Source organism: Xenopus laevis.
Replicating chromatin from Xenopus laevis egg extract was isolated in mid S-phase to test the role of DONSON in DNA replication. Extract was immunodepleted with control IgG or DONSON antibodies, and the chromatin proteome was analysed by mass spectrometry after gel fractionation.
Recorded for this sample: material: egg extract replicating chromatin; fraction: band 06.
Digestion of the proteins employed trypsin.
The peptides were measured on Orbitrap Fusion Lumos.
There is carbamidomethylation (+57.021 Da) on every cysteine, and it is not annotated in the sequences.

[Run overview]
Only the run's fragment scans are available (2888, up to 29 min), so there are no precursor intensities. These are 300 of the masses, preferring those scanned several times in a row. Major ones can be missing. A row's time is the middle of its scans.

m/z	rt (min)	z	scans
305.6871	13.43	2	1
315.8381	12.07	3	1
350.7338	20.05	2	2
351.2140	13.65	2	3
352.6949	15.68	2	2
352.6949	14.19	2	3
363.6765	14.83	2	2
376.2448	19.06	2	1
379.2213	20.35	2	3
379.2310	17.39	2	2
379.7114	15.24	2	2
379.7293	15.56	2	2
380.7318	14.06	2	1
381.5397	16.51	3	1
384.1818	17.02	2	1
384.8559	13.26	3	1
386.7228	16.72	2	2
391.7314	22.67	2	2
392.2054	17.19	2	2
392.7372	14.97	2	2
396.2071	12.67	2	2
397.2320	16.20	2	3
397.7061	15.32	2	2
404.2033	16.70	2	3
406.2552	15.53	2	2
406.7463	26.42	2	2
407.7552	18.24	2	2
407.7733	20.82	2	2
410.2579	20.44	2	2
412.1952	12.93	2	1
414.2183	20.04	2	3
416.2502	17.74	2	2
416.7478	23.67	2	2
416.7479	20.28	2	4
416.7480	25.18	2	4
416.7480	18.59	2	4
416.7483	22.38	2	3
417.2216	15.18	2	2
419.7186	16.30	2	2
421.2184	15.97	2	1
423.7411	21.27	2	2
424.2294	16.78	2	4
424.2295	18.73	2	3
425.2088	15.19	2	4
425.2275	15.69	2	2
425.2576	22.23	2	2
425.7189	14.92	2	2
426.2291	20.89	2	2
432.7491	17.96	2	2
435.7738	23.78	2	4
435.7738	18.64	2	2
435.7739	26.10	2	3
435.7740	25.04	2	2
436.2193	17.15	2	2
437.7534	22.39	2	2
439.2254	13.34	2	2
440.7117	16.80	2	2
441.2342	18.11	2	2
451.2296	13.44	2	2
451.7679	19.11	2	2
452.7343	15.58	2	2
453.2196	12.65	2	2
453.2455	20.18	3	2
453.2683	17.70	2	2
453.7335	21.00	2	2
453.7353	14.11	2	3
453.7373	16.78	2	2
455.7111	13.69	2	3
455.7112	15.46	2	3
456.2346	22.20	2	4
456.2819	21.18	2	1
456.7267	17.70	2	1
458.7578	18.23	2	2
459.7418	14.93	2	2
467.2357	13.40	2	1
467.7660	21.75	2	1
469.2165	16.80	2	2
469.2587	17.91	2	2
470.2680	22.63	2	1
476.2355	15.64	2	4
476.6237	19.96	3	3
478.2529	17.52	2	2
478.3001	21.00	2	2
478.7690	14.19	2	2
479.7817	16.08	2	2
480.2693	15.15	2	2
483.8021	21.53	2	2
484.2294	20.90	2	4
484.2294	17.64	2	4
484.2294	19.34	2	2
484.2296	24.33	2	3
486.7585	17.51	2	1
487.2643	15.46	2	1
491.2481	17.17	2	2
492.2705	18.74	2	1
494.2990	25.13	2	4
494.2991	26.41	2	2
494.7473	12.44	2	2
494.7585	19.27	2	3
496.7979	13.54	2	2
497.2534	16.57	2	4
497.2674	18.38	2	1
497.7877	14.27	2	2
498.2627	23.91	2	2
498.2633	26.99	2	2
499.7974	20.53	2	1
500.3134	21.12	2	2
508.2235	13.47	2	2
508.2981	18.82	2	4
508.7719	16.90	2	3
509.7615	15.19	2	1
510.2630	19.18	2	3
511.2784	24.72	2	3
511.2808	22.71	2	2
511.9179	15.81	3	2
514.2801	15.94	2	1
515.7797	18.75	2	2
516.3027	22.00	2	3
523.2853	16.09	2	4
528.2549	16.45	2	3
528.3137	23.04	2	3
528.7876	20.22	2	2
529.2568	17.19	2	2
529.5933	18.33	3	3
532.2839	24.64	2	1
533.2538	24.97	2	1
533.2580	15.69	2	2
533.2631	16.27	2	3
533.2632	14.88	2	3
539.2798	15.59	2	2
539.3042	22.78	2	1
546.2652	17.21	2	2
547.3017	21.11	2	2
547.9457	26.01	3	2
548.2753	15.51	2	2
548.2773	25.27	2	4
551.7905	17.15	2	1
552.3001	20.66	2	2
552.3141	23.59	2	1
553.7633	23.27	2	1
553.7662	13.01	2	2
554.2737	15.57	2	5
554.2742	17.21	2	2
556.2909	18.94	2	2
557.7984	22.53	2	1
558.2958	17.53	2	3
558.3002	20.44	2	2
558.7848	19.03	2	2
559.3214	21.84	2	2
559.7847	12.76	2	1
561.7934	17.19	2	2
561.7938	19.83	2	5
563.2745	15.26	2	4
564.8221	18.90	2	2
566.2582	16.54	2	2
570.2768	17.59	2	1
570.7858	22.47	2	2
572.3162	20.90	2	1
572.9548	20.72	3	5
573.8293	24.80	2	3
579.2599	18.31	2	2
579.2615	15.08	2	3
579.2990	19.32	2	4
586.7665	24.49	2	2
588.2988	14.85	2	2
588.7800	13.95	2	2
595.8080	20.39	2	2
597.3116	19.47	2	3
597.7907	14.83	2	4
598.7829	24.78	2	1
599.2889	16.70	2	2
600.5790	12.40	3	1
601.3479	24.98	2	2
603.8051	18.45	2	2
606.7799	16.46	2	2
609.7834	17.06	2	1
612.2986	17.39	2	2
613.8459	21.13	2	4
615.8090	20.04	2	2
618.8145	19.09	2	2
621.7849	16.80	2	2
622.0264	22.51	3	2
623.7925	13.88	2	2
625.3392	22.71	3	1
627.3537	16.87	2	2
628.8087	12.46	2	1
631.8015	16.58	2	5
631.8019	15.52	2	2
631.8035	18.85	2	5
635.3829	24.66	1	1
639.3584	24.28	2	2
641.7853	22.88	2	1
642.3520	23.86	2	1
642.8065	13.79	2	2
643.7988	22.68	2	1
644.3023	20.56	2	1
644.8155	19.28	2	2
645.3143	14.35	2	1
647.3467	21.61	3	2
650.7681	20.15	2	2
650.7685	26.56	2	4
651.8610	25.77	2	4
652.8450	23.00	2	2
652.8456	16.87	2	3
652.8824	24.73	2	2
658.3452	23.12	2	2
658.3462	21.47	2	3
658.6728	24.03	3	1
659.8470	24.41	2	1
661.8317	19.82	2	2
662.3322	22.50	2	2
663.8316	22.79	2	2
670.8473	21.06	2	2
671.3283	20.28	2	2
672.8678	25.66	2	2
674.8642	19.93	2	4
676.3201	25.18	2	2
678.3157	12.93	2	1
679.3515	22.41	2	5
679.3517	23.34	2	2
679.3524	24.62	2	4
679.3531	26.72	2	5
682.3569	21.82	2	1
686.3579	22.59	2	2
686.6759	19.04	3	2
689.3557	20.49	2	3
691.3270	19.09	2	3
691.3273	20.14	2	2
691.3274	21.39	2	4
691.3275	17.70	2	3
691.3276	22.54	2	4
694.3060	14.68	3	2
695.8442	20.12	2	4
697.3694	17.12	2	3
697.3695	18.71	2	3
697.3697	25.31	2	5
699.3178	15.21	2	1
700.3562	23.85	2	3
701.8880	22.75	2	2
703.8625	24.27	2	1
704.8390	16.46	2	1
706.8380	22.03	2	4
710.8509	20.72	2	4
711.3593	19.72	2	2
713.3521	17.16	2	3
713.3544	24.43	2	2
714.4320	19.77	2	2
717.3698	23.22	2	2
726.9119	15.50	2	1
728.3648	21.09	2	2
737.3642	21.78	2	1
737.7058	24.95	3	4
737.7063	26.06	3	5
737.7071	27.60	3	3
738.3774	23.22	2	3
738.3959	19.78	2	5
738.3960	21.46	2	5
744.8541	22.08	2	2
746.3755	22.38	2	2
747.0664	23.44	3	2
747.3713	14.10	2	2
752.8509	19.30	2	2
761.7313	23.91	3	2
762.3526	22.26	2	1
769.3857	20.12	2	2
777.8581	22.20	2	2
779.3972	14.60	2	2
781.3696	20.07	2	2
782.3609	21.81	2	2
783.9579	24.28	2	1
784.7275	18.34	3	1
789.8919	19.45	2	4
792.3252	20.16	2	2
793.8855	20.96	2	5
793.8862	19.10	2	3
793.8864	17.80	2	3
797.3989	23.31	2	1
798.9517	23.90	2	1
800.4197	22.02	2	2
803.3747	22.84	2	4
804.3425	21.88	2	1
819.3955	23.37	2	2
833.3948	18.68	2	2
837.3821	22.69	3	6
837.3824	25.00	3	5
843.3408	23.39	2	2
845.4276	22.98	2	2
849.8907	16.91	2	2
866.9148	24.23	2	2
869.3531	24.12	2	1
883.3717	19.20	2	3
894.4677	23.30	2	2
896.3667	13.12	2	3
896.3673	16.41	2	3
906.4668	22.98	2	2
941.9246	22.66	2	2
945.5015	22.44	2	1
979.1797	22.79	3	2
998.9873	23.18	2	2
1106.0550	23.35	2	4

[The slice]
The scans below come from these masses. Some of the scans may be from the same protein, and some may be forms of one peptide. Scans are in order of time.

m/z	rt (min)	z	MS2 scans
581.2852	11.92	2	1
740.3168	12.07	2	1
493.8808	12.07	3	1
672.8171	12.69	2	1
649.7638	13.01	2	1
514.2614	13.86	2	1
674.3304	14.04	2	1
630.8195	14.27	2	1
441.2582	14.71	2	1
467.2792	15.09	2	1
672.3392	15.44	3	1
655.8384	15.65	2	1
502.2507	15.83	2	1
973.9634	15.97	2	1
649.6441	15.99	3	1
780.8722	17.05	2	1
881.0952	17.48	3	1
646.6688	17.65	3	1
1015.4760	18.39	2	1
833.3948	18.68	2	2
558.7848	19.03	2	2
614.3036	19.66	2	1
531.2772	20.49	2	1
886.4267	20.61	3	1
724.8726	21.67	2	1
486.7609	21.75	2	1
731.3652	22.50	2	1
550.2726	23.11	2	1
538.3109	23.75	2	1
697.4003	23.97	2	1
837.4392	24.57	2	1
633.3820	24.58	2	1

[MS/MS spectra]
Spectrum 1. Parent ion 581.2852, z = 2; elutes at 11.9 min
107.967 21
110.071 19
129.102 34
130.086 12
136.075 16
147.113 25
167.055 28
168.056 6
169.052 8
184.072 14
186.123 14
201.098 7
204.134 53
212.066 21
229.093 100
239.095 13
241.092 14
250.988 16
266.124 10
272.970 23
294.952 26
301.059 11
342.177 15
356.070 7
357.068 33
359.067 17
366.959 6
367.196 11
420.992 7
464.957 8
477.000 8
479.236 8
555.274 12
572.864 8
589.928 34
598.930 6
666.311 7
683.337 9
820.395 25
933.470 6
Sequence: NNIHQSTYGK
Certainty: 0.99
Other possibilities: none in contention
Protein: Protein HIRA (hira, Q8QFR2)
Ions assigned:
| m/z | ion |
|---|---|
| 110.071 | imm H |
| 129.102 | y1-H2O |
| 130.086 | y1-NH3 |
| 136.075 | imm Y |
| 147.113 | y1 |
| 186.123 | y2-H2O |
| 201.098 | a2 |
| 204.134 | y2 |
| 212.066 | b2-NH3 |
| 229.093 | b2 |
| 266.124 | internal-HQ |
| 342.177 | b3 |
| 367.196 | y3 |
| 479.236 | b4 |
| 555.274 | y5 |
| 666.311 | y6-NH3 |
| 683.337 | y6 |
| 820.395 | y7 |
| 933.470 | y8 |

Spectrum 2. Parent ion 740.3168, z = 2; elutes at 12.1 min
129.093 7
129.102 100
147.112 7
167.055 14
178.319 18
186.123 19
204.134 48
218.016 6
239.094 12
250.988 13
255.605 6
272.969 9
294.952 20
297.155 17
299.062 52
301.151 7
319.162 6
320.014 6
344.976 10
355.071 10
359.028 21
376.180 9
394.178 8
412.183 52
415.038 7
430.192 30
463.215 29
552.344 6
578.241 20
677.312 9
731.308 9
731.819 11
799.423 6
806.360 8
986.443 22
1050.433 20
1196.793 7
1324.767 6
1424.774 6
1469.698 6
Sequence: EGKDPM(+15.99)EVDSGDGK
Certainty: 0.99
Other possibilities: none in contention
Protein: Imitation switch ISWI (ISWI, Q9DF71)
Ions assigned:
| m/z | ion |
|---|---|
| 129.102 | y1-H2O |
| 147.112 | y1 |
| 186.123 | y2-H2O |
| 204.134 | y2 |
| 297.155 | b3-H2O |
| 301.151 | y3-H2O |
| 319.162 | y3 |
| 376.180 | y4 |
| 412.183 | b4-H2O |
| 430.192 | b4 |
| 463.215 | y5 |
| 578.241 | y6 |
| 677.312 | y7 |
| 731.308 | parent-H2O++ |
| 806.360 | y8 |
| 986.443 | y10-CH4SO |
| 1050.433 | y10 |

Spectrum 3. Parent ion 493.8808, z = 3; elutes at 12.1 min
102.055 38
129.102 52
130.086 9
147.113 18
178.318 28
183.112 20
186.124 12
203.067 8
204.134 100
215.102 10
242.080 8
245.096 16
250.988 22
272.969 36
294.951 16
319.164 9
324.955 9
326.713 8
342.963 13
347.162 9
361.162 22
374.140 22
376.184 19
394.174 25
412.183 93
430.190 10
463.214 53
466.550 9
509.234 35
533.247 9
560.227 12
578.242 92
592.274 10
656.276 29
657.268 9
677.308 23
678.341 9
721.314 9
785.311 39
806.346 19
The same neutral mass as scan 2, in a different charge state and at about the same time. Shared peaks include that scan's y1, y2, y3, y4, y5, y6, y7 and y8.
Sequence: EGKDPM(+15.99)EVDSGDGK
Certainty: 0.99
Other possibilities: none in contention
Protein: Imitation switch ISWI (ISWI, Q9DF71)
Ions assigned:
| m/z | ion |
|---|---|
| 102.055 | a1 |
| 129.102 | y1-H2O |
| 130.086 | y1-NH3 |
| 147.113 | y1 |
| 186.124 | y2-H2O |
| 203.067 | internal-DS |
| 204.134 | y2 |
| 215.102 | internal-VD |
| 245.096 | internal-PM(+15.99) |
| 319.164 | y3 |
| 374.140 | internal-PM(+15.99)E |
| 376.184 | y4 |
| 412.183 | b4-H2O |
| 430.190 | b4 |
| 463.214 | y5 |
| 509.234 | b5-H2O |
| 560.227 | y6-H2O |
| 578.242 | y6 |
| 656.276 | b6-H2O |
| 677.308 | y7 |
| 785.311 | b7-H2O |
| 806.346 | y8 |

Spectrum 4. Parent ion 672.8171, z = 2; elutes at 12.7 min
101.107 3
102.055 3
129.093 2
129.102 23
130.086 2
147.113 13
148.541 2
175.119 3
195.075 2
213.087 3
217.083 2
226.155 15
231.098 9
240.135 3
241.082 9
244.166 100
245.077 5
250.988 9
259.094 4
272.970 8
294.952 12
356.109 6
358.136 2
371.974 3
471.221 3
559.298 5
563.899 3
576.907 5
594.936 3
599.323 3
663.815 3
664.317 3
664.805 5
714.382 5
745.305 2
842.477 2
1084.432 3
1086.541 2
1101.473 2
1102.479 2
Sequence: EEDEKNENIPK
Certainty: 0.99
Other possibilities: none in contention
Protein: Protein HIRA (hira, Q8QFR2)
Ions assigned:
| m/z | ion |
|---|---|
| 101.107 | imm K |
| 102.055 | a1 |
| 129.102 | y1-H2O |
| 130.086 | y1-NH3 |
| 147.113 | y1 |
| 217.083 | internal-ED-CO |
| 226.155 | y2-H2O |
| 231.098 | a2 |
| 241.082 | b2-H2O |
| 244.166 | y2 |
| 245.077 | internal-ED |
| 259.094 | b2 |
| 356.109 | b3-H2O |
| 358.136 | internal-NEN |
| 471.221 | internal-NENI |
| 663.815 | parent-H2O++ |
| 664.317 | parent-H2O++ iso1 |
| 714.382 | y6 |
| 745.305 | b6 |
| 842.477 | y7 |
| 1086.541 | y9 |
| 1101.473 | b9 |
| 1102.479 | b9 iso1 |

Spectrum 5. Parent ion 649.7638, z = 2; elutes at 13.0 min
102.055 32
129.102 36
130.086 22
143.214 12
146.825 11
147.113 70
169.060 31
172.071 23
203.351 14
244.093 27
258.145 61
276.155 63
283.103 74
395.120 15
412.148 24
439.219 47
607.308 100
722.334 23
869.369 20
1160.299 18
Sequence: EGNEM(+15.99)DPAYEK
Certainty: 0.99
Other possibilities: none in contention
Protein: Imitation switch ISWI (ISWI, Q9DF71)
Ions assigned:
| m/z | ion |
|---|---|
| 102.055 | a1 |
| 129.102 | y1-H2O |
| 130.086 | y1-NH3 |
| 147.113 | y1 |
| 169.060 | b2-H2O |
| 172.071 | internal-GN |
| 244.093 | internal-NE |
| 258.145 | y2-H2O |
| 276.155 | y2 |
| 283.103 | b3-H2O |
| 412.148 | b4-H2O |
| 439.219 | y3 |
| 607.308 | y5 |
| 722.334 | y6 |
| 869.369 | y7 |

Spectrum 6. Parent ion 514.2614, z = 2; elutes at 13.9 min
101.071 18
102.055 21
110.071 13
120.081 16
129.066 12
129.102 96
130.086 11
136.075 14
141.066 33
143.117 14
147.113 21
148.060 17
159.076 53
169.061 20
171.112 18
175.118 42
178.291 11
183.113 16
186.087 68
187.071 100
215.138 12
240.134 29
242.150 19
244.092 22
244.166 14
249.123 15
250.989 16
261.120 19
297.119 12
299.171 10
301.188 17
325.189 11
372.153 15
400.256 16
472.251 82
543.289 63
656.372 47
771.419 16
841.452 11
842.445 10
Sequence: GEGQLAPAER
Certainty: 0.99
Other possibilities: none in contention
Protein: a variant or close relative of Elongation factor 2 (eef2.1.L, Q7ZXP8)
Ions assigned:
| m/z | ion |
|---|---|
| 101.071 | imm Q |
| 102.055 | imm E |
| 159.076 | a2 |
| 169.061 | b2-H2O |
| 175.118 | y1 |
| 186.087 | internal-GQ |
| 187.071 | b2 |
| 240.134 | internal-APA |
| 242.150 | internal-QL |
| 244.092 | b3 |
| 299.171 | internal-GQL |
| 372.153 | b4 |
| 472.251 | y4 |
| 543.289 | y5 |
| 656.372 | y6 |
| 841.452 | y8 |

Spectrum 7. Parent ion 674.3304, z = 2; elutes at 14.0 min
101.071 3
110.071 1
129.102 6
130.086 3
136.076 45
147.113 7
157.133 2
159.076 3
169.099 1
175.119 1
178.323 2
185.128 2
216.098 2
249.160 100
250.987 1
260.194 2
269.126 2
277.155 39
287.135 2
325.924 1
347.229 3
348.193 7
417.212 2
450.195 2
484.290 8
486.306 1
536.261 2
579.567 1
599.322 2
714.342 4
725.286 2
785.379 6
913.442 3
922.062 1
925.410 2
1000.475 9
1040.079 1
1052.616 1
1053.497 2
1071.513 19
Sequence: YIASQADDHSIK
Certainty: 0.99
Other possibilities: none in contention
Protein: Protein HIRA (hira, Q8QFR2)
Ions assigned:
| m/z | ion |
|---|---|
| 101.071 | imm Q |
| 110.071 | imm H |
| 129.102 | y1-H2O |
| 130.086 | y1-NH3 |
| 136.076 | imm Y |
| 147.113 | y1 |
| 157.133 | internal-IA-CO |
| 159.076 | internal-AS |
| 185.128 | internal-IA |
| 216.098 | internal-SQ |
| 249.160 | a2 |
| 260.194 | y2 |
| 269.126 | internal-ASQ-H2O |
| 277.155 | b2 |
| 287.135 | internal-ASQ |
| 347.229 | y3 |
| 348.193 | b3 |
| 417.212 | b4-H2O |
| 484.290 | y4 |
| 536.261 | y10++ |
| 599.322 | y5 |
| 714.342 | y6 |
| 785.379 | y7 |
| 913.442 | y8 |
| 1000.475 | y9 |
| 1053.497 | y10-H2O |
| 1071.513 | y10 |

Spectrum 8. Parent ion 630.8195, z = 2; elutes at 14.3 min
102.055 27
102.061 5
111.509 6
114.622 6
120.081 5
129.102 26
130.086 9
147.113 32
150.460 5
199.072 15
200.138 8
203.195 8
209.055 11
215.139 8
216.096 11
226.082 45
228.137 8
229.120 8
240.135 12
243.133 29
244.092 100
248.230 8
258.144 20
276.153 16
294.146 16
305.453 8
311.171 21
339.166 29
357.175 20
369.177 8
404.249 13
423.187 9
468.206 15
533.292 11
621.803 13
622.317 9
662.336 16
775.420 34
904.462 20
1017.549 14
Sequence: ENLELEEKEK
Certainty: 0.99
Other possibilities: none in contention
Protein: Imitation switch ISWI (ISWI, Q9DF71)
Ions assigned:
| m/z | ion |
|---|---|
| 102.055 | a1 |
| 129.102 | y1-H2O |
| 130.086 | y1-NH3 |
| 147.113 | y1 |
| 215.139 | internal-LE-CO |
| 216.096 | a2 |
| 226.082 | b2-H2O |
| 243.133 | internal-LE |
| 244.092 | b2 |
| 258.144 | y2-H2O |
| 276.153 | y2 |
| 339.166 | b3-H2O |
| 357.175 | b3 |
| 404.249 | y3 |
| 468.206 | b4-H2O |
| 533.292 | y4 |
| 662.336 | y5 |
| 775.420 | y6 |
| 904.462 | y7 |
| 1017.549 | y8 |

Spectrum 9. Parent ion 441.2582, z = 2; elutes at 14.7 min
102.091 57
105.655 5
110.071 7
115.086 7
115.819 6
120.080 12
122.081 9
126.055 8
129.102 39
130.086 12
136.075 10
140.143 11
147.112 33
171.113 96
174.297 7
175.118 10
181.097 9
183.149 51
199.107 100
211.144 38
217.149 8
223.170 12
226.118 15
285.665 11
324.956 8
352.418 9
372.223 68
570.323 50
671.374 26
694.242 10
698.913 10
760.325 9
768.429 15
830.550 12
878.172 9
Sequence: LPTPTPQK
Certainty: 0.98
Other possibilities: none in contention
Protein: Protein HIRA (hira, Q8QFR2)
Ions assigned:
| m/z | ion |
|---|---|
| 129.102 | y1-H2O |
| 130.086 | y1-NH3 |
| 147.112 | y1 |
| 183.149 | a2 |
| 211.144 | b2 |
| 285.665 | y5++ |
| 372.223 | y3 |
| 570.323 | y5 |
| 671.374 | y6 |
| 768.429 | y7 |

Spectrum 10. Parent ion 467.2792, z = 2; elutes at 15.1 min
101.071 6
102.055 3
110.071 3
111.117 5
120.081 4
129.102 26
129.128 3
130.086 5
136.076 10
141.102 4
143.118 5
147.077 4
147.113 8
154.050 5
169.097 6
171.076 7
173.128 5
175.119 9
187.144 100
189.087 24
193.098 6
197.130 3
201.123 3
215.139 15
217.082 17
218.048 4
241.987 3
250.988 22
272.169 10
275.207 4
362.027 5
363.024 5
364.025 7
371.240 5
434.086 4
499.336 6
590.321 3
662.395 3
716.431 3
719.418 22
Sequence: TIGYKVPR
Certainty: 0.99
Other possibilities: none in contention
Protein: Imitation switch ISWI (ISWI, Q9DF71)
Ions assigned:
| m/z | ion |
|---|---|
| 136.076 | imm Y |
| 175.119 | y1 |
| 187.144 | a2 |
| 197.130 | b2-H2O |
| 215.139 | b2 |
| 272.169 | y2 |
| 371.240 | y3 |
| 499.336 | y4 |
| 719.418 | y6 |

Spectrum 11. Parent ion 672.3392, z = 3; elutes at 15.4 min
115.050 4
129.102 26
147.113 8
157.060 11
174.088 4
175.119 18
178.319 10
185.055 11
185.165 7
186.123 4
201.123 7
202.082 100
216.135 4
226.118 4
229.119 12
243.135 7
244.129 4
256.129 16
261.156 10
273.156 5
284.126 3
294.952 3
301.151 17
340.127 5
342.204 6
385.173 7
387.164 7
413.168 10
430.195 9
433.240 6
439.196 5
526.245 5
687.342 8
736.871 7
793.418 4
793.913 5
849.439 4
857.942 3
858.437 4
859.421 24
Sequence: SNVELVGNNTKPAEETANK
Certainty: 0.99
Other possibilities: none in contention
Protein: Protein HIRA (hira, Q8QFR2)
Ions assigned:
| m/z | ion |
|---|---|
| 129.102 | y1-H2O |
| 147.113 | y1 |
| 174.088 | a2 |
| 185.055 | b2-NH3 |
| 201.123 | internal-VE-CO |
| 202.082 | b2 |
| 229.119 | internal-VE |
| 243.135 | internal-EL |
| 244.129 | y2-NH3 |
| 261.156 | y2 |
| 273.156 | a3 |
| 284.126 | b3-NH3 |
| 301.151 | b3 |
| 342.204 | internal-VEL |
| 387.164 | internal-GNNT |
| 413.168 | b4-NH3 |
| 430.195 | b4 |
| 433.240 | y4 |
| 526.245 | b5-NH3 |
| 687.342 | y13++ |
| 736.871 | y14++ |
| 793.418 | y15++ |
| 793.913 | y15++ iso1 |
| 857.942 | y16++ |
| 858.437 | y16++ iso1 |
| 859.421 | y8 |

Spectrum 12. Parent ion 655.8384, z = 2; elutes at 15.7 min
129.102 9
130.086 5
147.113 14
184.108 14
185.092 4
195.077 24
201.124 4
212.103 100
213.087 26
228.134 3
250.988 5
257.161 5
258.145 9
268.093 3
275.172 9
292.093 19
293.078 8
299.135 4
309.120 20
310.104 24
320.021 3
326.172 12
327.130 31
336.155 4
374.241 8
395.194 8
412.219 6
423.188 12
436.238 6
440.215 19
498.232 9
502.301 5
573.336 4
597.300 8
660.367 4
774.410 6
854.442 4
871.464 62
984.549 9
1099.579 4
Sequence: NPDLPNSAQVQK
Certainty: 0.99
Other possibilities: none in contention
Protein: Imitation switch ISWI (ISWI, Q9DF71)
Ions assigned:
| m/z | ion |
|---|---|
| 129.102 | y1-H2O |
| 130.086 | y1-NH3 |
| 147.113 | y1 |
| 184.108 | a2 |
| 185.092 | internal-PD-CO |
| 195.077 | b2-NH3 |
| 212.103 | b2 |
| 213.087 | internal-PD |
| 228.134 | internal-QV |
| 257.161 | y2-H2O |
| 258.145 | y2-NH3 |
| 275.172 | y2 |
| 299.135 | a3 |
| 309.120 | b3-H2O |
| 310.104 | b3-NH3 |
| 326.172 | internal-PDL |
| 327.130 | b3 |
| 374.241 | y3 |
| 412.219 | a4 |
| 423.188 | b4-NH3 |
| 436.238 | y8++ |
| 440.215 | b4 |
| 498.232 | internal-PNSAQ |
| 502.301 | y4 |
| 573.336 | y5 |
| 597.300 | internal-PNSAQV |
| 660.367 | y6 |
| 774.410 | y7 |
| 854.442 | y8-NH3 |
| 871.464 | y8 |
| 984.549 | y9 |
| 1099.579 | y10 |

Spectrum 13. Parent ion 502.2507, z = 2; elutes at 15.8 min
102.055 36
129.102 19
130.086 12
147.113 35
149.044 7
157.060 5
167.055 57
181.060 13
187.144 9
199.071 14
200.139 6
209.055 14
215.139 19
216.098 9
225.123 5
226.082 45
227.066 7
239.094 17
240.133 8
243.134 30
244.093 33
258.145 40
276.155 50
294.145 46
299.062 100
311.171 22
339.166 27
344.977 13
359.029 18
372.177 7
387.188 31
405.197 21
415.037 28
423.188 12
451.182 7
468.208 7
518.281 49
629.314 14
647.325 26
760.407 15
Sequence: ENLELEEK
Certainty: 0.50
Other possibilities: ENLEIEEK [0.50]
Protein: Imitation switch ISWI (ISWI, Q9DF71)
Ions assigned for the first candidate:
| m/z | ion |
|---|---|
| 102.055 | a1 |
| 129.102 | y1-H2O |
| 130.086 | y1-NH3 |
| 147.113 | y1 |
| 215.139 | internal-LE-CO |
| 216.098 | a2 |
| 225.123 | internal-LE-H2O |
| 226.082 | b2-H2O |
| 227.066 | b2-NH3 |
| 243.134 | internal-LE |
| 244.093 | b2 |
| 258.145 | y2-H2O |
| 276.155 | y2 |
| 339.166 | b3-H2O |
| 372.177 | internal-ELE |
| 387.188 | y3-H2O |
| 405.197 | y3 |
| 468.208 | b4-H2O |
| 518.281 | y4 |
| 629.314 | y5-H2O |
| 647.325 | y5 |
| 760.407 | y6 |

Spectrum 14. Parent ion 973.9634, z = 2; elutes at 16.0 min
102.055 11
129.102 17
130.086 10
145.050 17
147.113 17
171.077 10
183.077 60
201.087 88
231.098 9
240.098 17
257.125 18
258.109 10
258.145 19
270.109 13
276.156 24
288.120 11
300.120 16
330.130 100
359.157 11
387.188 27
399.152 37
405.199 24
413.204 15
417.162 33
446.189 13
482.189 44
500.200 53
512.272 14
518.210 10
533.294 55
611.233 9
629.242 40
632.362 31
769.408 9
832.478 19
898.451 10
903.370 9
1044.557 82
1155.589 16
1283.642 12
Sequence: (+42.01)-SAESTEQQPDTVVKEEK
Certainty: 0.99
Other possibilities: none in contention
Protein: Imitation switch ISWI (ISWI, Q9DF71)
Ions assigned:
| m/z | ion |
|---|---|
| 102.055 | a1 |
| 129.102 | y1-H2O |
| 130.086 | y1-NH3 |
| 147.113 | y1 |
| 183.077 | b2-H2O |
| 201.087 | b2 |
| 231.098 | internal-TE |
| 240.098 | internal-EQ-H2O |
| 257.125 | internal-QQ |
| 258.109 | internal-EQ |
| 258.145 | y2-H2O |
| 270.109 | internal-AES-H2O |
| 276.156 | y2 |
| 288.120 | internal-AES |
| 330.130 | b3 |
| 359.157 | internal-TEQ |
| 387.188 | y3-H2O |
| 399.152 | b4-H2O |
| 405.199 | y3 |
| 413.204 | internal-PDTV |
| 417.162 | b4 |
| 446.189 | internal-STEQ |
| 500.200 | b5-H2O |
| 512.272 | internal-PDTVV |
| 518.210 | b5 |
| 533.294 | y4 |
| 629.242 | b6-H2O |
| 632.362 | y5 |
| 832.478 | y7 |
| 903.370 | b8 |
| 1044.557 | y9 |
| 1155.589 | y10-NH3 |
| 1283.642 | y11-NH3 |

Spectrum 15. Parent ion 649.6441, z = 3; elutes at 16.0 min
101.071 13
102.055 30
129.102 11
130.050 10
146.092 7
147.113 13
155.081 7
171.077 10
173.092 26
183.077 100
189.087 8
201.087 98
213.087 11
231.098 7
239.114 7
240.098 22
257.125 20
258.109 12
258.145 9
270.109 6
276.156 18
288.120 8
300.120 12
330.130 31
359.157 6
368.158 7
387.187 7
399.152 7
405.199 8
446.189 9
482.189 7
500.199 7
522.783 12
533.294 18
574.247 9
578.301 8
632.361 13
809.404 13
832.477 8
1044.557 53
The same neutral mass as scan 14, in a different charge state and at about the same time. The peaks in common include that scan's b3, y1, y2, y3, y4, y5, y7 and y9.
Sequence: (+42.01)-SAESTEQQPDTVVKEEK
Certainty: 0.99
Other possibilities: none in contention
Protein: Imitation switch ISWI (ISWI, Q9DF71)
Ions assigned:
| m/z | ion |
|---|---|
| 101.071 | imm Q |
| 102.055 | a1 |
| 129.102 | y1-H2O |
| 130.050 | b1 |
| 147.113 | y1 |
| 171.077 | internal-ST-H2O |
| 173.092 | a2 |
| 183.077 | b2-H2O |
| 189.087 | internal-ST |
| 201.087 | b2 |
| 213.087 | internal-PD |
| 231.098 | internal-TE |
| 240.098 | internal-EQ-H2O |
| 257.125 | internal-QQ |
| 258.109 | internal-EQ |
| 258.145 | y2-H2O |
| 270.109 | internal-AES-H2O |
| 276.156 | y2 |
| 288.120 | internal-AES |
| 330.130 | b3 |
| 359.157 | internal-TEQ |
| 387.187 | y3-H2O |
| 399.152 | b4-H2O |
| 405.199 | y3 |
| 446.189 | internal-STEQ |
| 500.199 | b5-H2O |
| 522.783 | y9++ |
| 533.294 | y4 |
| 578.301 | y10-NH3++ |
| 632.361 | y5 |
| 809.404 | y14++ |
| 832.477 | y7 |
| 1044.557 | y9 |

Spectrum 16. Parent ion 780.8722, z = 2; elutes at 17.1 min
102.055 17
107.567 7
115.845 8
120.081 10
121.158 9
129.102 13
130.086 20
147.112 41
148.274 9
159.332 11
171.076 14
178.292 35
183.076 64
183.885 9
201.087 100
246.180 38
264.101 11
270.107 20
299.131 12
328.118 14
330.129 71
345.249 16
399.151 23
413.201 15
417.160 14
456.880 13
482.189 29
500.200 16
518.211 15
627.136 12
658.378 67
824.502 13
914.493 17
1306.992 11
Compared with scan 15, the neutral mass is about 386.18 Da lighter. Shared peaks include scan 15's b2, b3 and y1. Shifted by that mass: that scan's y5 to 246.180 (y2 here), y9 to 658.378 (y6 here).
Sequence: (+42.01)-SAESTEQQPDTVVK
Certainty: 0.99
Other possibilities: none in contention
Protein: Imitation switch ISWI (ISWI, Q9DF71)
Ions assigned:
| m/z | ion |
|---|---|
| 102.055 | a1 |
| 129.102 | y1-H2O |
| 130.086 | y1-NH3 |
| 147.112 | y1 |
| 183.076 | b2-H2O |
| 201.087 | b2 |
| 246.180 | y2 |
| 330.129 | b3 |
| 345.249 | y3 |
| 399.151 | b4-H2O |
| 413.201 | internal-PDTV |
| 417.160 | b4 |
| 500.200 | b5-H2O |
| 518.211 | b5 |
| 658.378 | y6 |
| 914.493 | y8 |

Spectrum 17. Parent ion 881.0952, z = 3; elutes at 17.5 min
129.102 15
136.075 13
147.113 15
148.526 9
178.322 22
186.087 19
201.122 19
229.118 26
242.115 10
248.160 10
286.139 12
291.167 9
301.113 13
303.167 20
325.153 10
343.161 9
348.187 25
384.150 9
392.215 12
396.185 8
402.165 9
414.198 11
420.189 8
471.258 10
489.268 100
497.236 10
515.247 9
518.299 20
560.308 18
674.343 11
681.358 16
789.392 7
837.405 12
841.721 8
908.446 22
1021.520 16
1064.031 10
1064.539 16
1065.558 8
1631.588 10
Sequence: LDGQTPHEERQESIIAYNAPGSTK
Certainty: 0.90
Other possibilities: none in contention
Protein: Imitation switch ISWI (ISWI, Q9DF71)
Ions assigned:
| m/z | ion |
|---|---|
| 129.102 | y1-H2O |
| 136.075 | imm Y |
| 147.113 | y1 |
| 186.087 | internal-GQ |
| 201.122 | a2 |
| 229.118 | b2 |
| 242.115 | internal-PGS |
| 248.160 | y2 |
| 286.139 | b3 |
| 301.113 | internal-DGQ |
| 343.161 | internal-PGST |
| 392.215 | y4 |
| 396.185 | b4-H2O |
| 402.165 | internal-DGQT |
| 414.198 | b4 |
| 420.189 | internal-AYNA |
| 471.258 | y5-H2O |
| 489.268 | y5 |
| 497.236 | b5-H2O |
| 515.247 | b5 |
| 560.308 | y6 |
| 674.343 | y7 |
| 837.405 | y8 |
| 908.446 | y9 |
| 1021.520 | y10 |
| 1064.031 | y19++ |
| 1064.539 | y19++ iso1 |

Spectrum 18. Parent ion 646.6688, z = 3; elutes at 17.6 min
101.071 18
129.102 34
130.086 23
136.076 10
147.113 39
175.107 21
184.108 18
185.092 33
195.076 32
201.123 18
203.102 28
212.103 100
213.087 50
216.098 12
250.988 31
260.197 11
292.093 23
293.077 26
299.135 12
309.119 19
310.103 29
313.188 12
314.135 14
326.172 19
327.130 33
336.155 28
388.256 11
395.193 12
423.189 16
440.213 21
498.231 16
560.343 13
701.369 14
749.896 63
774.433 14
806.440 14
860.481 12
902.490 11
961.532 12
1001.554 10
Against scan 12, this peptide measures about 627.32 Da heavier. The peaks in common include scan 12's b2, b3, b4 and y1. Shifted by that mass, divided by the ion's charge: scan 12's y2 to 902.490 (y7 here), y3 to 1001.554 (y8 here), y8++ to 749.896 (y13++ here).
Sequence: NPDLPNSAQVQKEEQLK
Certainty: 0.99
Other possibilities: none in contention
Protein: Imitation switch ISWI (ISWI, Q9DF71)
Ions assigned:
| m/z | ion |
|---|---|
| 101.071 | imm Q |
| 129.102 | y1-H2O |
| 130.086 | y1-NH3 |
| 147.113 | y1 |
| 184.108 | a2 |
| 185.092 | internal-PD-CO |
| 195.076 | b2-NH3 |
| 212.103 | b2 |
| 213.087 | internal-PD |
| 260.197 | y2 |
| 299.135 | a3 |
| 309.119 | b3-H2O |
| 310.103 | b3-NH3 |
| 326.172 | internal-PDL |
| 327.130 | b3 |
| 388.256 | y3 |
| 423.189 | b4-NH3 |
| 440.213 | b4 |
| 498.231 | internal-PNSAQ |
| 701.369 | y12++ |
| 749.896 | y13++ |
| 774.433 | y6 |
| 806.440 | y14++ |
| 902.490 | y7 |
| 1001.554 | y8 |

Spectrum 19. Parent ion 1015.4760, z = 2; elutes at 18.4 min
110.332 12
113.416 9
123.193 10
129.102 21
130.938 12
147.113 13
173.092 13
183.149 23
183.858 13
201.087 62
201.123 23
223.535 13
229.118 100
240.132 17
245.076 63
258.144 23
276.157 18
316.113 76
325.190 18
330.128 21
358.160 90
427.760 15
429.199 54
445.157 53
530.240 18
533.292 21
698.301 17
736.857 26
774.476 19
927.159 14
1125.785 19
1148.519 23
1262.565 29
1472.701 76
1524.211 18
Sequence: IDEAEPLNDEELEEKEK
Certainty: 0.99
Other possibilities: none in contention
Protein: Imitation switch ISWI (ISWI, Q9DF71)
Ions assigned:
| m/z | ion |
|---|---|
| 129.102 | y1-H2O |
| 147.113 | y1 |
| 173.092 | internal-EA-CO |
| 201.087 | internal-EA |
| 201.123 | a2 |
| 229.118 | b2 |
| 245.076 | internal-DE |
| 258.144 | y2-H2O |
| 276.157 | y2 |
| 316.113 | internal-DEA |
| 325.190 | internal-PLN |
| 330.128 | internal-EAE |
| 358.160 | b3 |
| 429.199 | b4 |
| 445.157 | internal-DEAE |
| 533.292 | y4 |
| 698.301 | internal-PLNDEE |
| 736.857 | y12++ |
| 1148.519 | y9 |
| 1262.565 | y10 |
| 1472.701 | y12 |

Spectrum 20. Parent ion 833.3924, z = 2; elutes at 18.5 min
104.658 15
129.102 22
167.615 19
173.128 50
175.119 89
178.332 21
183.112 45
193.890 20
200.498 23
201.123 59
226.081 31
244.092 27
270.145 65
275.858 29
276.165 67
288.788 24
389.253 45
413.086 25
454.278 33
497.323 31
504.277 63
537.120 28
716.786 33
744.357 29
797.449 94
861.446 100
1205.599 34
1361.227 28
Sequence: LSSSSDNNPM(+15.99)IDLTR
Certainty: 0.90
Other possibilities: none in contention
Protein: Transcription intermediary factor 1-beta isoform X1 (trim28.S, A0A1L8FGJ0)
Ions assigned:
| m/z | ion |
|---|---|
| 173.128 | a2 |
| 175.119 | y1 |
| 183.112 | b2-H2O |
| 201.123 | b2 |
| 270.145 | b3-H2O |
| 276.165 | y2 |
| 389.253 | y3 |
| 504.277 | y4 |
| 797.449 | y7-CH4SO |
| 861.446 | y7 |

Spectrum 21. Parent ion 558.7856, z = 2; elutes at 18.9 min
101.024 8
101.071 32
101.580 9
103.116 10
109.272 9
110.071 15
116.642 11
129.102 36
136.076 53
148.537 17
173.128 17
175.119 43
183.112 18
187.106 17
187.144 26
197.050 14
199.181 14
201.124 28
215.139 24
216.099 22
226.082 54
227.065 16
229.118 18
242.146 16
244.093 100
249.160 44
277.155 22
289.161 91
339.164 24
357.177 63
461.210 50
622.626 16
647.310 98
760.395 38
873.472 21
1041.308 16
Sequence: QDLLSVGDNR
Certainty: 0.99
Other possibilities: none in contention
Protein: a variant or close relative of Imitation switch ISWI (ISWI, Q9DF71)
Ions assigned:
| m/z | ion |
|---|---|
| 101.071 | a1 |
| 173.128 | internal-LS-CO |
| 175.119 | y1 |
| 183.112 | internal-LS-H2O |
| 187.106 | internal-SV |
| 201.124 | internal-LS |
| 216.099 | a2 |
| 226.082 | b2-H2O |
| 227.065 | b2-NH3 |
| 229.118 | internal-DL |
| 244.093 | b2 |
| 289.161 | y2 |
| 339.164 | b3-H2O |
| 357.177 | b3 |
| 461.210 | y4 |
| 647.310 | y6 |
| 760.395 | y7 |
| 873.472 | y8 |

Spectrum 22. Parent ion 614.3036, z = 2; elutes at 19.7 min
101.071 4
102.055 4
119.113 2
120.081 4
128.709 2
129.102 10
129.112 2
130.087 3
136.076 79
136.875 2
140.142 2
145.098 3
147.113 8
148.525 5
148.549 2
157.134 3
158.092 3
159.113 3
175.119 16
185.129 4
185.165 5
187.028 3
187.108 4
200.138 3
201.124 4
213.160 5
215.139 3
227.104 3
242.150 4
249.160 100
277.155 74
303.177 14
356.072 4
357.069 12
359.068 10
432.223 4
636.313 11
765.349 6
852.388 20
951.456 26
Sequence: YLVSEGFEQR
Certainty: 0.99
Other possibilities: none in contention
Protein: a variant or close relative of Protein HIRA (hira, Q8QFR2)
Ions assigned:
| m/z | ion |
|---|---|
| 101.071 | imm Q |
| 102.055 | imm E |
| 120.081 | imm F |
| 129.112 | imm R |
| 136.076 | imm Y |
| 158.092 | y1-NH3 |
| 159.113 | internal-VS-CO |
| 175.119 | y1 |
| 185.165 | internal-LV-CO |
| 187.108 | internal-VS |
| 213.160 | internal-LV |
| 249.160 | a2 |
| 277.155 | b2 |
| 303.177 | y2 |
| 432.223 | y3 |
| 636.313 | y5 |
| 765.349 | y6 |
| 852.388 | y7 |
| 951.456 | y8 |

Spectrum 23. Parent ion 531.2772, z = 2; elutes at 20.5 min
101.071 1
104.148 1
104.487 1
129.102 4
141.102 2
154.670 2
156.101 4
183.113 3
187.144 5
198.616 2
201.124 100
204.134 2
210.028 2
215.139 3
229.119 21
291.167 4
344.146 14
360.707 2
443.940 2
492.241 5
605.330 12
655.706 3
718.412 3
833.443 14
Sequence: DIDILNSSGK
Certainty: 0.99
Other possibilities: none in contention
Protein: Imitation switch ISWI (ISWI, Q9DF71)
Ions assigned:
| m/z | ion |
|---|---|
| 129.102 | y1-H2O |
| 201.124 | a2 |
| 204.134 | y2 |
| 229.119 | b2 |
| 291.167 | y3 |
| 344.146 | b3 |
| 492.241 | y5 |
| 605.330 | y6 |
| 718.412 | y7 |
| 833.443 | y8 |

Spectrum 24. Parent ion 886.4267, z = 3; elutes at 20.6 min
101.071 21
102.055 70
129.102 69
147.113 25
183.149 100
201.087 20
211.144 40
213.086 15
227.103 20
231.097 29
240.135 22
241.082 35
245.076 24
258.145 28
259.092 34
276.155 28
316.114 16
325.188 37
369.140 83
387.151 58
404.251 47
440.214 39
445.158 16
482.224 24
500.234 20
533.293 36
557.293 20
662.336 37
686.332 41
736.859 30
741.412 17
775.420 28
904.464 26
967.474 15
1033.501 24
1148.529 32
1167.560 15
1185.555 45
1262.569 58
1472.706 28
Against scan 19, the neutral mass is about 627.32 Da heavier. Recurring here: that scan's y1, y2, y4, y9, y10, y12 and y12++.
Sequence: EEQLKIDEAEPLNDEELEEKEK
Certainty: 0.99
Other possibilities: none in contention
Protein: Imitation switch ISWI (ISWI, Q9DF71)
Ions assigned:
| m/z | ion |
|---|---|
| 101.071 | imm Q |
| 102.055 | a1 |
| 129.102 | y1-H2O |
| 147.113 | y1 |
| 183.149 | internal-PL-CO |
| 201.087 | internal-EA |
| 211.144 | internal-PL |
| 227.103 | internal-EP |
| 231.097 | a2 |
| 241.082 | b2-H2O |
| 245.076 | internal-DE |
| 258.145 | y2-H2O |
| 259.092 | b2 |
| 276.155 | y2 |
| 316.114 | internal-DEA |
| 325.188 | internal-PLN |
| 369.140 | b3-H2O |
| 387.151 | b3 |
| 404.251 | y3 |
| 440.214 | internal-PLND |
| 445.158 | internal-DEAE |
| 482.224 | b4-H2O |
| 500.234 | b4 |
| 533.293 | y4 |
| 662.336 | y5 |
| 736.859 | y12++ |
| 741.412 | b6 |
| 775.420 | y6 |
| 904.464 | y7 |
| 967.474 | b8-H2O |
| 1033.501 | y8 |
| 1148.529 | y9 |
| 1167.560 | b10-H2O |
| 1185.555 | b10 |
| 1262.569 | y10 |
| 1472.706 | y12 |

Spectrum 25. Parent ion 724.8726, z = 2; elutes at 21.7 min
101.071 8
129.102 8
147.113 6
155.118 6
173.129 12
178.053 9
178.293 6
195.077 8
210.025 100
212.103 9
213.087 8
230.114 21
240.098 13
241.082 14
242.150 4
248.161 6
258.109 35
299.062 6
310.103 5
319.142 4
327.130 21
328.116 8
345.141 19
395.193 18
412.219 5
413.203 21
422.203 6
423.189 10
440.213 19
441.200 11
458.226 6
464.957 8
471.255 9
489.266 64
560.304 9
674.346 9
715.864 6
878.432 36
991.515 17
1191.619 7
Sequence: QESIIGFNAPGSTK
Certainty: 0.99
Other possibilities: none in contention
Protein: a variant or close relative of Imitation switch ISWI (ISWI, Q9DF71)
Ions assigned:
| m/z | ion |
|---|---|
| 101.071 | a1 |
| 129.102 | y1-H2O |
| 147.113 | y1 |
| 230.114 | a2 |
| 240.098 | b2-H2O |
| 241.082 | b2-NH3 |
| 248.161 | y2 |
| 258.109 | b2 |
| 319.142 | internal-GFN |
| 327.130 | b3-H2O |
| 328.116 | b3-NH3 |
| 345.141 | b3 |
| 440.213 | b4-H2O |
| 441.200 | b4-NH3 |
| 458.226 | b4 |
| 471.255 | y5-H2O |
| 489.266 | y5 |
| 560.304 | y6 |
| 674.346 | y7 |
| 715.864 | parent-H2O++ |
| 878.432 | y9 |
| 991.515 | y10 |

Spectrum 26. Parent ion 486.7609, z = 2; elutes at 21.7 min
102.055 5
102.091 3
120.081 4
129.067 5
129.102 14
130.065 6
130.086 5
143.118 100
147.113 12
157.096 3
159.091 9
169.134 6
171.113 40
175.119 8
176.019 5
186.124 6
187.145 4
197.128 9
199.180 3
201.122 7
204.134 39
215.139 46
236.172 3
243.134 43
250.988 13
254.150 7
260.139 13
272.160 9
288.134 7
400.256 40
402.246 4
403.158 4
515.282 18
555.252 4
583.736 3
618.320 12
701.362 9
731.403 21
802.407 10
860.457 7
Sequence: GLTWDPVGK
Certainty: 0.99
Other possibilities: none in contention
Protein: Protein HIRA (hira, Q8QFR2)
Ions assigned:
| m/z | ion |
|---|---|
| 129.102 | y1-H2O |
| 130.086 | y1-NH3 |
| 143.118 | a2 |
| 147.113 | y1 |
| 157.096 | internal-VG |
| 159.091 | imm W |
| 169.134 | internal-PV-CO |
| 171.113 | b2 |
| 186.124 | y2-H2O |
| 187.145 | internal-LT-CO |
| 197.128 | internal-PV |
| 204.134 | y2 |
| 215.139 | internal-LT |
| 254.150 | b3-H2O |
| 260.139 | internal-TW-CO |
| 272.160 | b3 |
| 288.134 | internal-TW |
| 400.256 | y4 |
| 403.158 | internal-TWD |
| 515.282 | y5 |
| 555.252 | b5-H2O |
| 701.362 | y6 |
| 802.407 | y7 |

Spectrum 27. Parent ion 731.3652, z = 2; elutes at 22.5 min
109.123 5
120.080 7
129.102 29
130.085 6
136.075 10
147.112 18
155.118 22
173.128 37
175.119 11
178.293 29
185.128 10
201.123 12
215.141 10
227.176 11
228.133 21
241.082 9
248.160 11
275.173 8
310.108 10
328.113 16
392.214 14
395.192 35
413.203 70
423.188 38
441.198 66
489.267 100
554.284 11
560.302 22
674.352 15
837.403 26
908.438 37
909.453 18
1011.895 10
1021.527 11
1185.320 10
Against scan 17, the neutral mass is about 1179.55 Da lighter. The peaks in common include that scan's y2, y4, y5, y6, y7, y8, y9 and y10.
Sequence: (-17.03)-QESIIAYNAPGSTK
Certainty: 0.99
Other possibilities: none in contention
Protein: Imitation switch ISWI (ISWI, Q9DF71)
Ions assigned:
| m/z | ion |
|---|---|
| 129.102 | y1-H2O |
| 130.085 | y1-NH3 |
| 136.075 | imm Y |
| 147.112 | y1 |
| 173.128 | internal-SI-CO |
| 185.128 | internal-IA |
| 201.123 | internal-SI |
| 227.176 | internal-II |
| 241.082 | b2 |
| 248.160 | y2 |
| 310.108 | b3-H2O |
| 328.113 | b3 |
| 392.214 | y4 |
| 413.203 | a4 |
| 423.188 | b4-H2O |
| 441.198 | b4 |
| 489.267 | y5 |
| 554.284 | b5 |
| 560.302 | y6 |
| 674.352 | y7 |
| 837.403 | y8 |
| 908.438 | y9 |
| 1021.527 | y10 |

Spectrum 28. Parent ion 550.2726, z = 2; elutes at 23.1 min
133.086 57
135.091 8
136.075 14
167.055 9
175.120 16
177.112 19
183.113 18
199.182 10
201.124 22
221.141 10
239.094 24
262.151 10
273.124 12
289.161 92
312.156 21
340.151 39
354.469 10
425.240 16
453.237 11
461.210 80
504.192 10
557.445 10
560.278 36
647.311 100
Relative to scan 21, this peptide measures about 17.03 Da lighter. Recurring here: scan 21's y1, y2, y4 and y6. Shifted by that mass: scan 21's b3 to 340.151.
Sequence: (-17.03)-QDLLSVGDNR
Certainty: 0.99
Other possibilities: none in contention
Protein: a variant or close relative of Imitation switch ISWI (ISWI, Q9DF71)
Ions assigned:
| m/z | ion |
|---|---|
| 175.120 | y1 |
| 183.113 | internal-LS-H2O |
| 201.124 | internal-LS |
| 289.161 | y2 |
| 312.156 | a3 |
| 340.151 | b3 |
| 425.240 | a4 |
| 453.237 | b4 |
| 461.210 | y4 |
| 560.278 | y5 |
| 647.311 | y6 |

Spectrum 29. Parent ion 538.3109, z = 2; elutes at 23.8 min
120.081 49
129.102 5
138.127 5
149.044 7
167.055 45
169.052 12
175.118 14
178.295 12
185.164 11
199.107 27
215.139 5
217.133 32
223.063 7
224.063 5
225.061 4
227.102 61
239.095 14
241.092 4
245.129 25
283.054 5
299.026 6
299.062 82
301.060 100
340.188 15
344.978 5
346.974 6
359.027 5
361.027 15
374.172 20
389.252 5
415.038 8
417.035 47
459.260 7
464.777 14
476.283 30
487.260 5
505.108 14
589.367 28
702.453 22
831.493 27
Sequence: FPEIISTLR
Certainty: 0.99
Other possibilities: none in contention
Protein: Protein HIRA (hira, Q8QFR2)
Ions assigned:
| m/z | ion |
|---|---|
| 120.081 | imm F |
| 175.118 | y1 |
| 217.133 | a2 |
| 245.129 | b2 |
| 340.188 | internal-PEI |
| 374.172 | b3 |
| 389.252 | y3 |
| 459.260 | y4-NH3 |
| 464.777 | y8++ |
| 476.283 | y4 |
| 487.260 | b4 |
| 589.367 | y5 |
| 702.453 | y6 |
| 831.493 | y7 |

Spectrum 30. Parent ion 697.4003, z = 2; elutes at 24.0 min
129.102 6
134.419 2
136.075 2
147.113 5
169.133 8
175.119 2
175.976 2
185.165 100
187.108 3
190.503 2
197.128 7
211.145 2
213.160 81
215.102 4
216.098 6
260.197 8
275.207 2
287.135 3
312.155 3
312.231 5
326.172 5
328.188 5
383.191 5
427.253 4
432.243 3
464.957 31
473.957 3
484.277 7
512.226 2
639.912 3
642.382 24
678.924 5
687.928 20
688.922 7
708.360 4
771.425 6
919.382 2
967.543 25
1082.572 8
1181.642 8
Sequence: VIVDPVEPLGDLK
Certainty: 0.99
Other possibilities: none in contention
Protein: Transcription intermediary factor 1-beta isoform X1 (trim28.S, A0A1L8FGJ0)
Ions assigned:
| m/z | ion |
|---|---|
| 129.102 | y1-H2O |
| 147.113 | y1 |
| 169.133 | internal-PV-CO |
| 185.165 | a2 |
| 187.108 | internal-VD-CO |
| 197.128 | internal-PV |
| 211.145 | internal-PL |
| 213.160 | b2 |
| 215.102 | internal-VD |
| 260.197 | y2 |
| 312.155 | internal-VDP |
| 312.231 | b3 |
| 326.172 | internal-PVE |
| 328.188 | internal-IVD |
| 383.191 | internal-PLGD |
| 427.253 | b4 |
| 432.243 | y4 |
| 484.277 | y9++ |
| 642.382 | y6 |
| 771.425 | y7 |
| 967.543 | y9 |
| 1082.572 | y10 |
| 1181.642 | y11 |

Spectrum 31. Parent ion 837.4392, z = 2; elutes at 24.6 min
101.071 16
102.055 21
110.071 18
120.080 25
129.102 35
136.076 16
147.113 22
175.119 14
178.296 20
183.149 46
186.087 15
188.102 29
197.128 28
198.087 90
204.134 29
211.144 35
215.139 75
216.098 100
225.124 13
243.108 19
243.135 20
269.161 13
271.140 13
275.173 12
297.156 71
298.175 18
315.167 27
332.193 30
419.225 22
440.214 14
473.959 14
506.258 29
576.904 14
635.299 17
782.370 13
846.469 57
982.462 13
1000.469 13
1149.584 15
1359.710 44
Sequence: NTVPLSSEPGLGDLFK
Certainty: 0.90
Other possibilities: none in contention
Protein: Nuclear pore complex protein Nup153 (nup153.S, A0A1L8FSD4)
Ions assigned:
| m/z | ion |
|---|---|
| 102.055 | imm E |
| 120.080 | imm F |
| 129.102 | y1-H2O |
| 147.113 | y1 |
| 183.149 | internal-PL-CO |
| 188.102 | a2 |
| 197.128 | internal-VP |
| 198.087 | b2-H2O |
| 211.144 | internal-PL |
| 216.098 | b2 |
| 297.156 | b3-H2O |
| 298.175 | internal-TVP |
| 315.167 | b3 |
| 440.214 | internal-PGLGD |
| 846.469 | y8 |
| 1149.584 | y11 |
| 1359.710 | y13 |
Probable second peptide in the scan: EIETYHNLLEGGQEDFESSGAGK (3+, m/z 837.38): y2 204.134, b2 243.135, y3 275.173, y4 332.193, y5 419.225, y6 506.258, y7 635.299, y8 782.370, b8 1000.469

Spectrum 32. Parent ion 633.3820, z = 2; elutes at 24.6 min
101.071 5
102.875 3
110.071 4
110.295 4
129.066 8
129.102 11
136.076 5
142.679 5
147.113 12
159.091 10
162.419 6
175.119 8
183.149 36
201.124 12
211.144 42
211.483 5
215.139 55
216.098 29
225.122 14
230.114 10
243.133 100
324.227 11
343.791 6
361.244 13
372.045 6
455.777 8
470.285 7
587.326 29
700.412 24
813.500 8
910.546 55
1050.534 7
Sequence: ELLPLIGQNLR
Certainty: 0.99
Other possibilities: none in contention
Protein: Protein HIRA (hira, Q8QFR2)
Ions assigned:
| m/z | ion |
|---|---|
| 101.071 | imm Q |
| 175.119 | y1 |
| 183.149 | internal-LP-CO |
| 211.144 | internal-LP |
| 215.139 | a2 |
| 225.122 | b2-H2O |
| 243.133 | b2 |
| 324.227 | internal-LLP |
| 455.777 | y8++ |
| 587.326 | y5 |
| 700.412 | y6 |
| 813.500 | y7 |
| 910.546 | y8 |

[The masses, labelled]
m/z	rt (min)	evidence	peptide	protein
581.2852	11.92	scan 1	NNIHQSTYGK	hira
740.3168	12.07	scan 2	EGKDPM(+15.99)EVDSGDGK	ISWI
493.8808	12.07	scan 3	EGKDPM(+15.99)EVDSGDGK	ISWI
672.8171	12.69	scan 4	EEDEKNENIPK	hira
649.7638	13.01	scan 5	EGNEM(+15.99)DPAYEK	ISWI
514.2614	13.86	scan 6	GEGQLAPAER	a variant or close relative of eef2.1.L
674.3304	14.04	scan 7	YIASQADDHSIK	hira
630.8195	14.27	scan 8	ENLELEEKEK	ISWI
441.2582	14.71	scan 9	LPTPTPQK	hira
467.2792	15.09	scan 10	TIGYKVPR	ISWI
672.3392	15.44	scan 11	SNVELVGNNTKPAEETANK	hira
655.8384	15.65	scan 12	NPDLPNSAQVQK	ISWI
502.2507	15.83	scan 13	ENLELEEK (I or L uncertain)	ISWI
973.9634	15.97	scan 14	(+42.01)-SAESTEQQPDTVVKEEK	ISWI
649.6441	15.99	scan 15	(+42.01)-SAESTEQQPDTVVKEEK	ISWI
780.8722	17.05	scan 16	(+42.01)-SAESTEQQPDTVVK	ISWI
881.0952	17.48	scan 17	LDGQTPHEERQESIIAYNAPGSTK	ISWI
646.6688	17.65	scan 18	NPDLPNSAQVQKEEQLK	ISWI
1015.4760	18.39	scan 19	IDEAEPLNDEELEEKEK	ISWI
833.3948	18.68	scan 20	LSSSSDNNPM(+15.99)IDLTR	trim28.S
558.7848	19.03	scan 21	QDLLSVGDNR	a variant or close relative of ISWI
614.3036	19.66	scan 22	YLVSEGFEQR	a variant or close relative of hira
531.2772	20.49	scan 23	DIDILNSSGK	ISWI
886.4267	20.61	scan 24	EEQLKIDEAEPLNDEELEEKEK	ISWI
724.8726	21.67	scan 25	QESIIGFNAPGSTK	a variant or close relative of ISWI
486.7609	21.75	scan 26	GLTWDPVGK	hira
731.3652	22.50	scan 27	(-17.03)-QESIIAYNAPGSTK	ISWI
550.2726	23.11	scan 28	(-17.03)-QDLLSVGDNR	a variant or close relative of ISWI
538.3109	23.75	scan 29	FPEIISTLR	hira
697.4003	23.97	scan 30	VIVDPVEPLGDLK	trim28.S
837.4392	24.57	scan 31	NTVPLSSEPGLGDLFK	nup153.S
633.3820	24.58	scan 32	ELLPLIGQNLR	hira

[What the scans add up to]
- Scans 1, 4, 7, 9, 11, 22, 26, 29 and 32: 9 peptides of Protein HIRA (hira, Q8QFR2) or of its close relatives.
- Scans 2, 3, 5, 8, 10, 12, 13, 14, 15, 16, 17, 18, 19, 21, 23, 24, 25, 27 and 28: 16 peptides of Imitation switch ISWI (ISWI, Q9DF71) or of its close relatives.
- Scans 20 and 30: 2 peptides of Transcription intermediary factor 1-beta isoform X1 (trim28.S, A0A1L8FGJ0). These scans cover residues 339-351 and 682-696 of its 798 residues.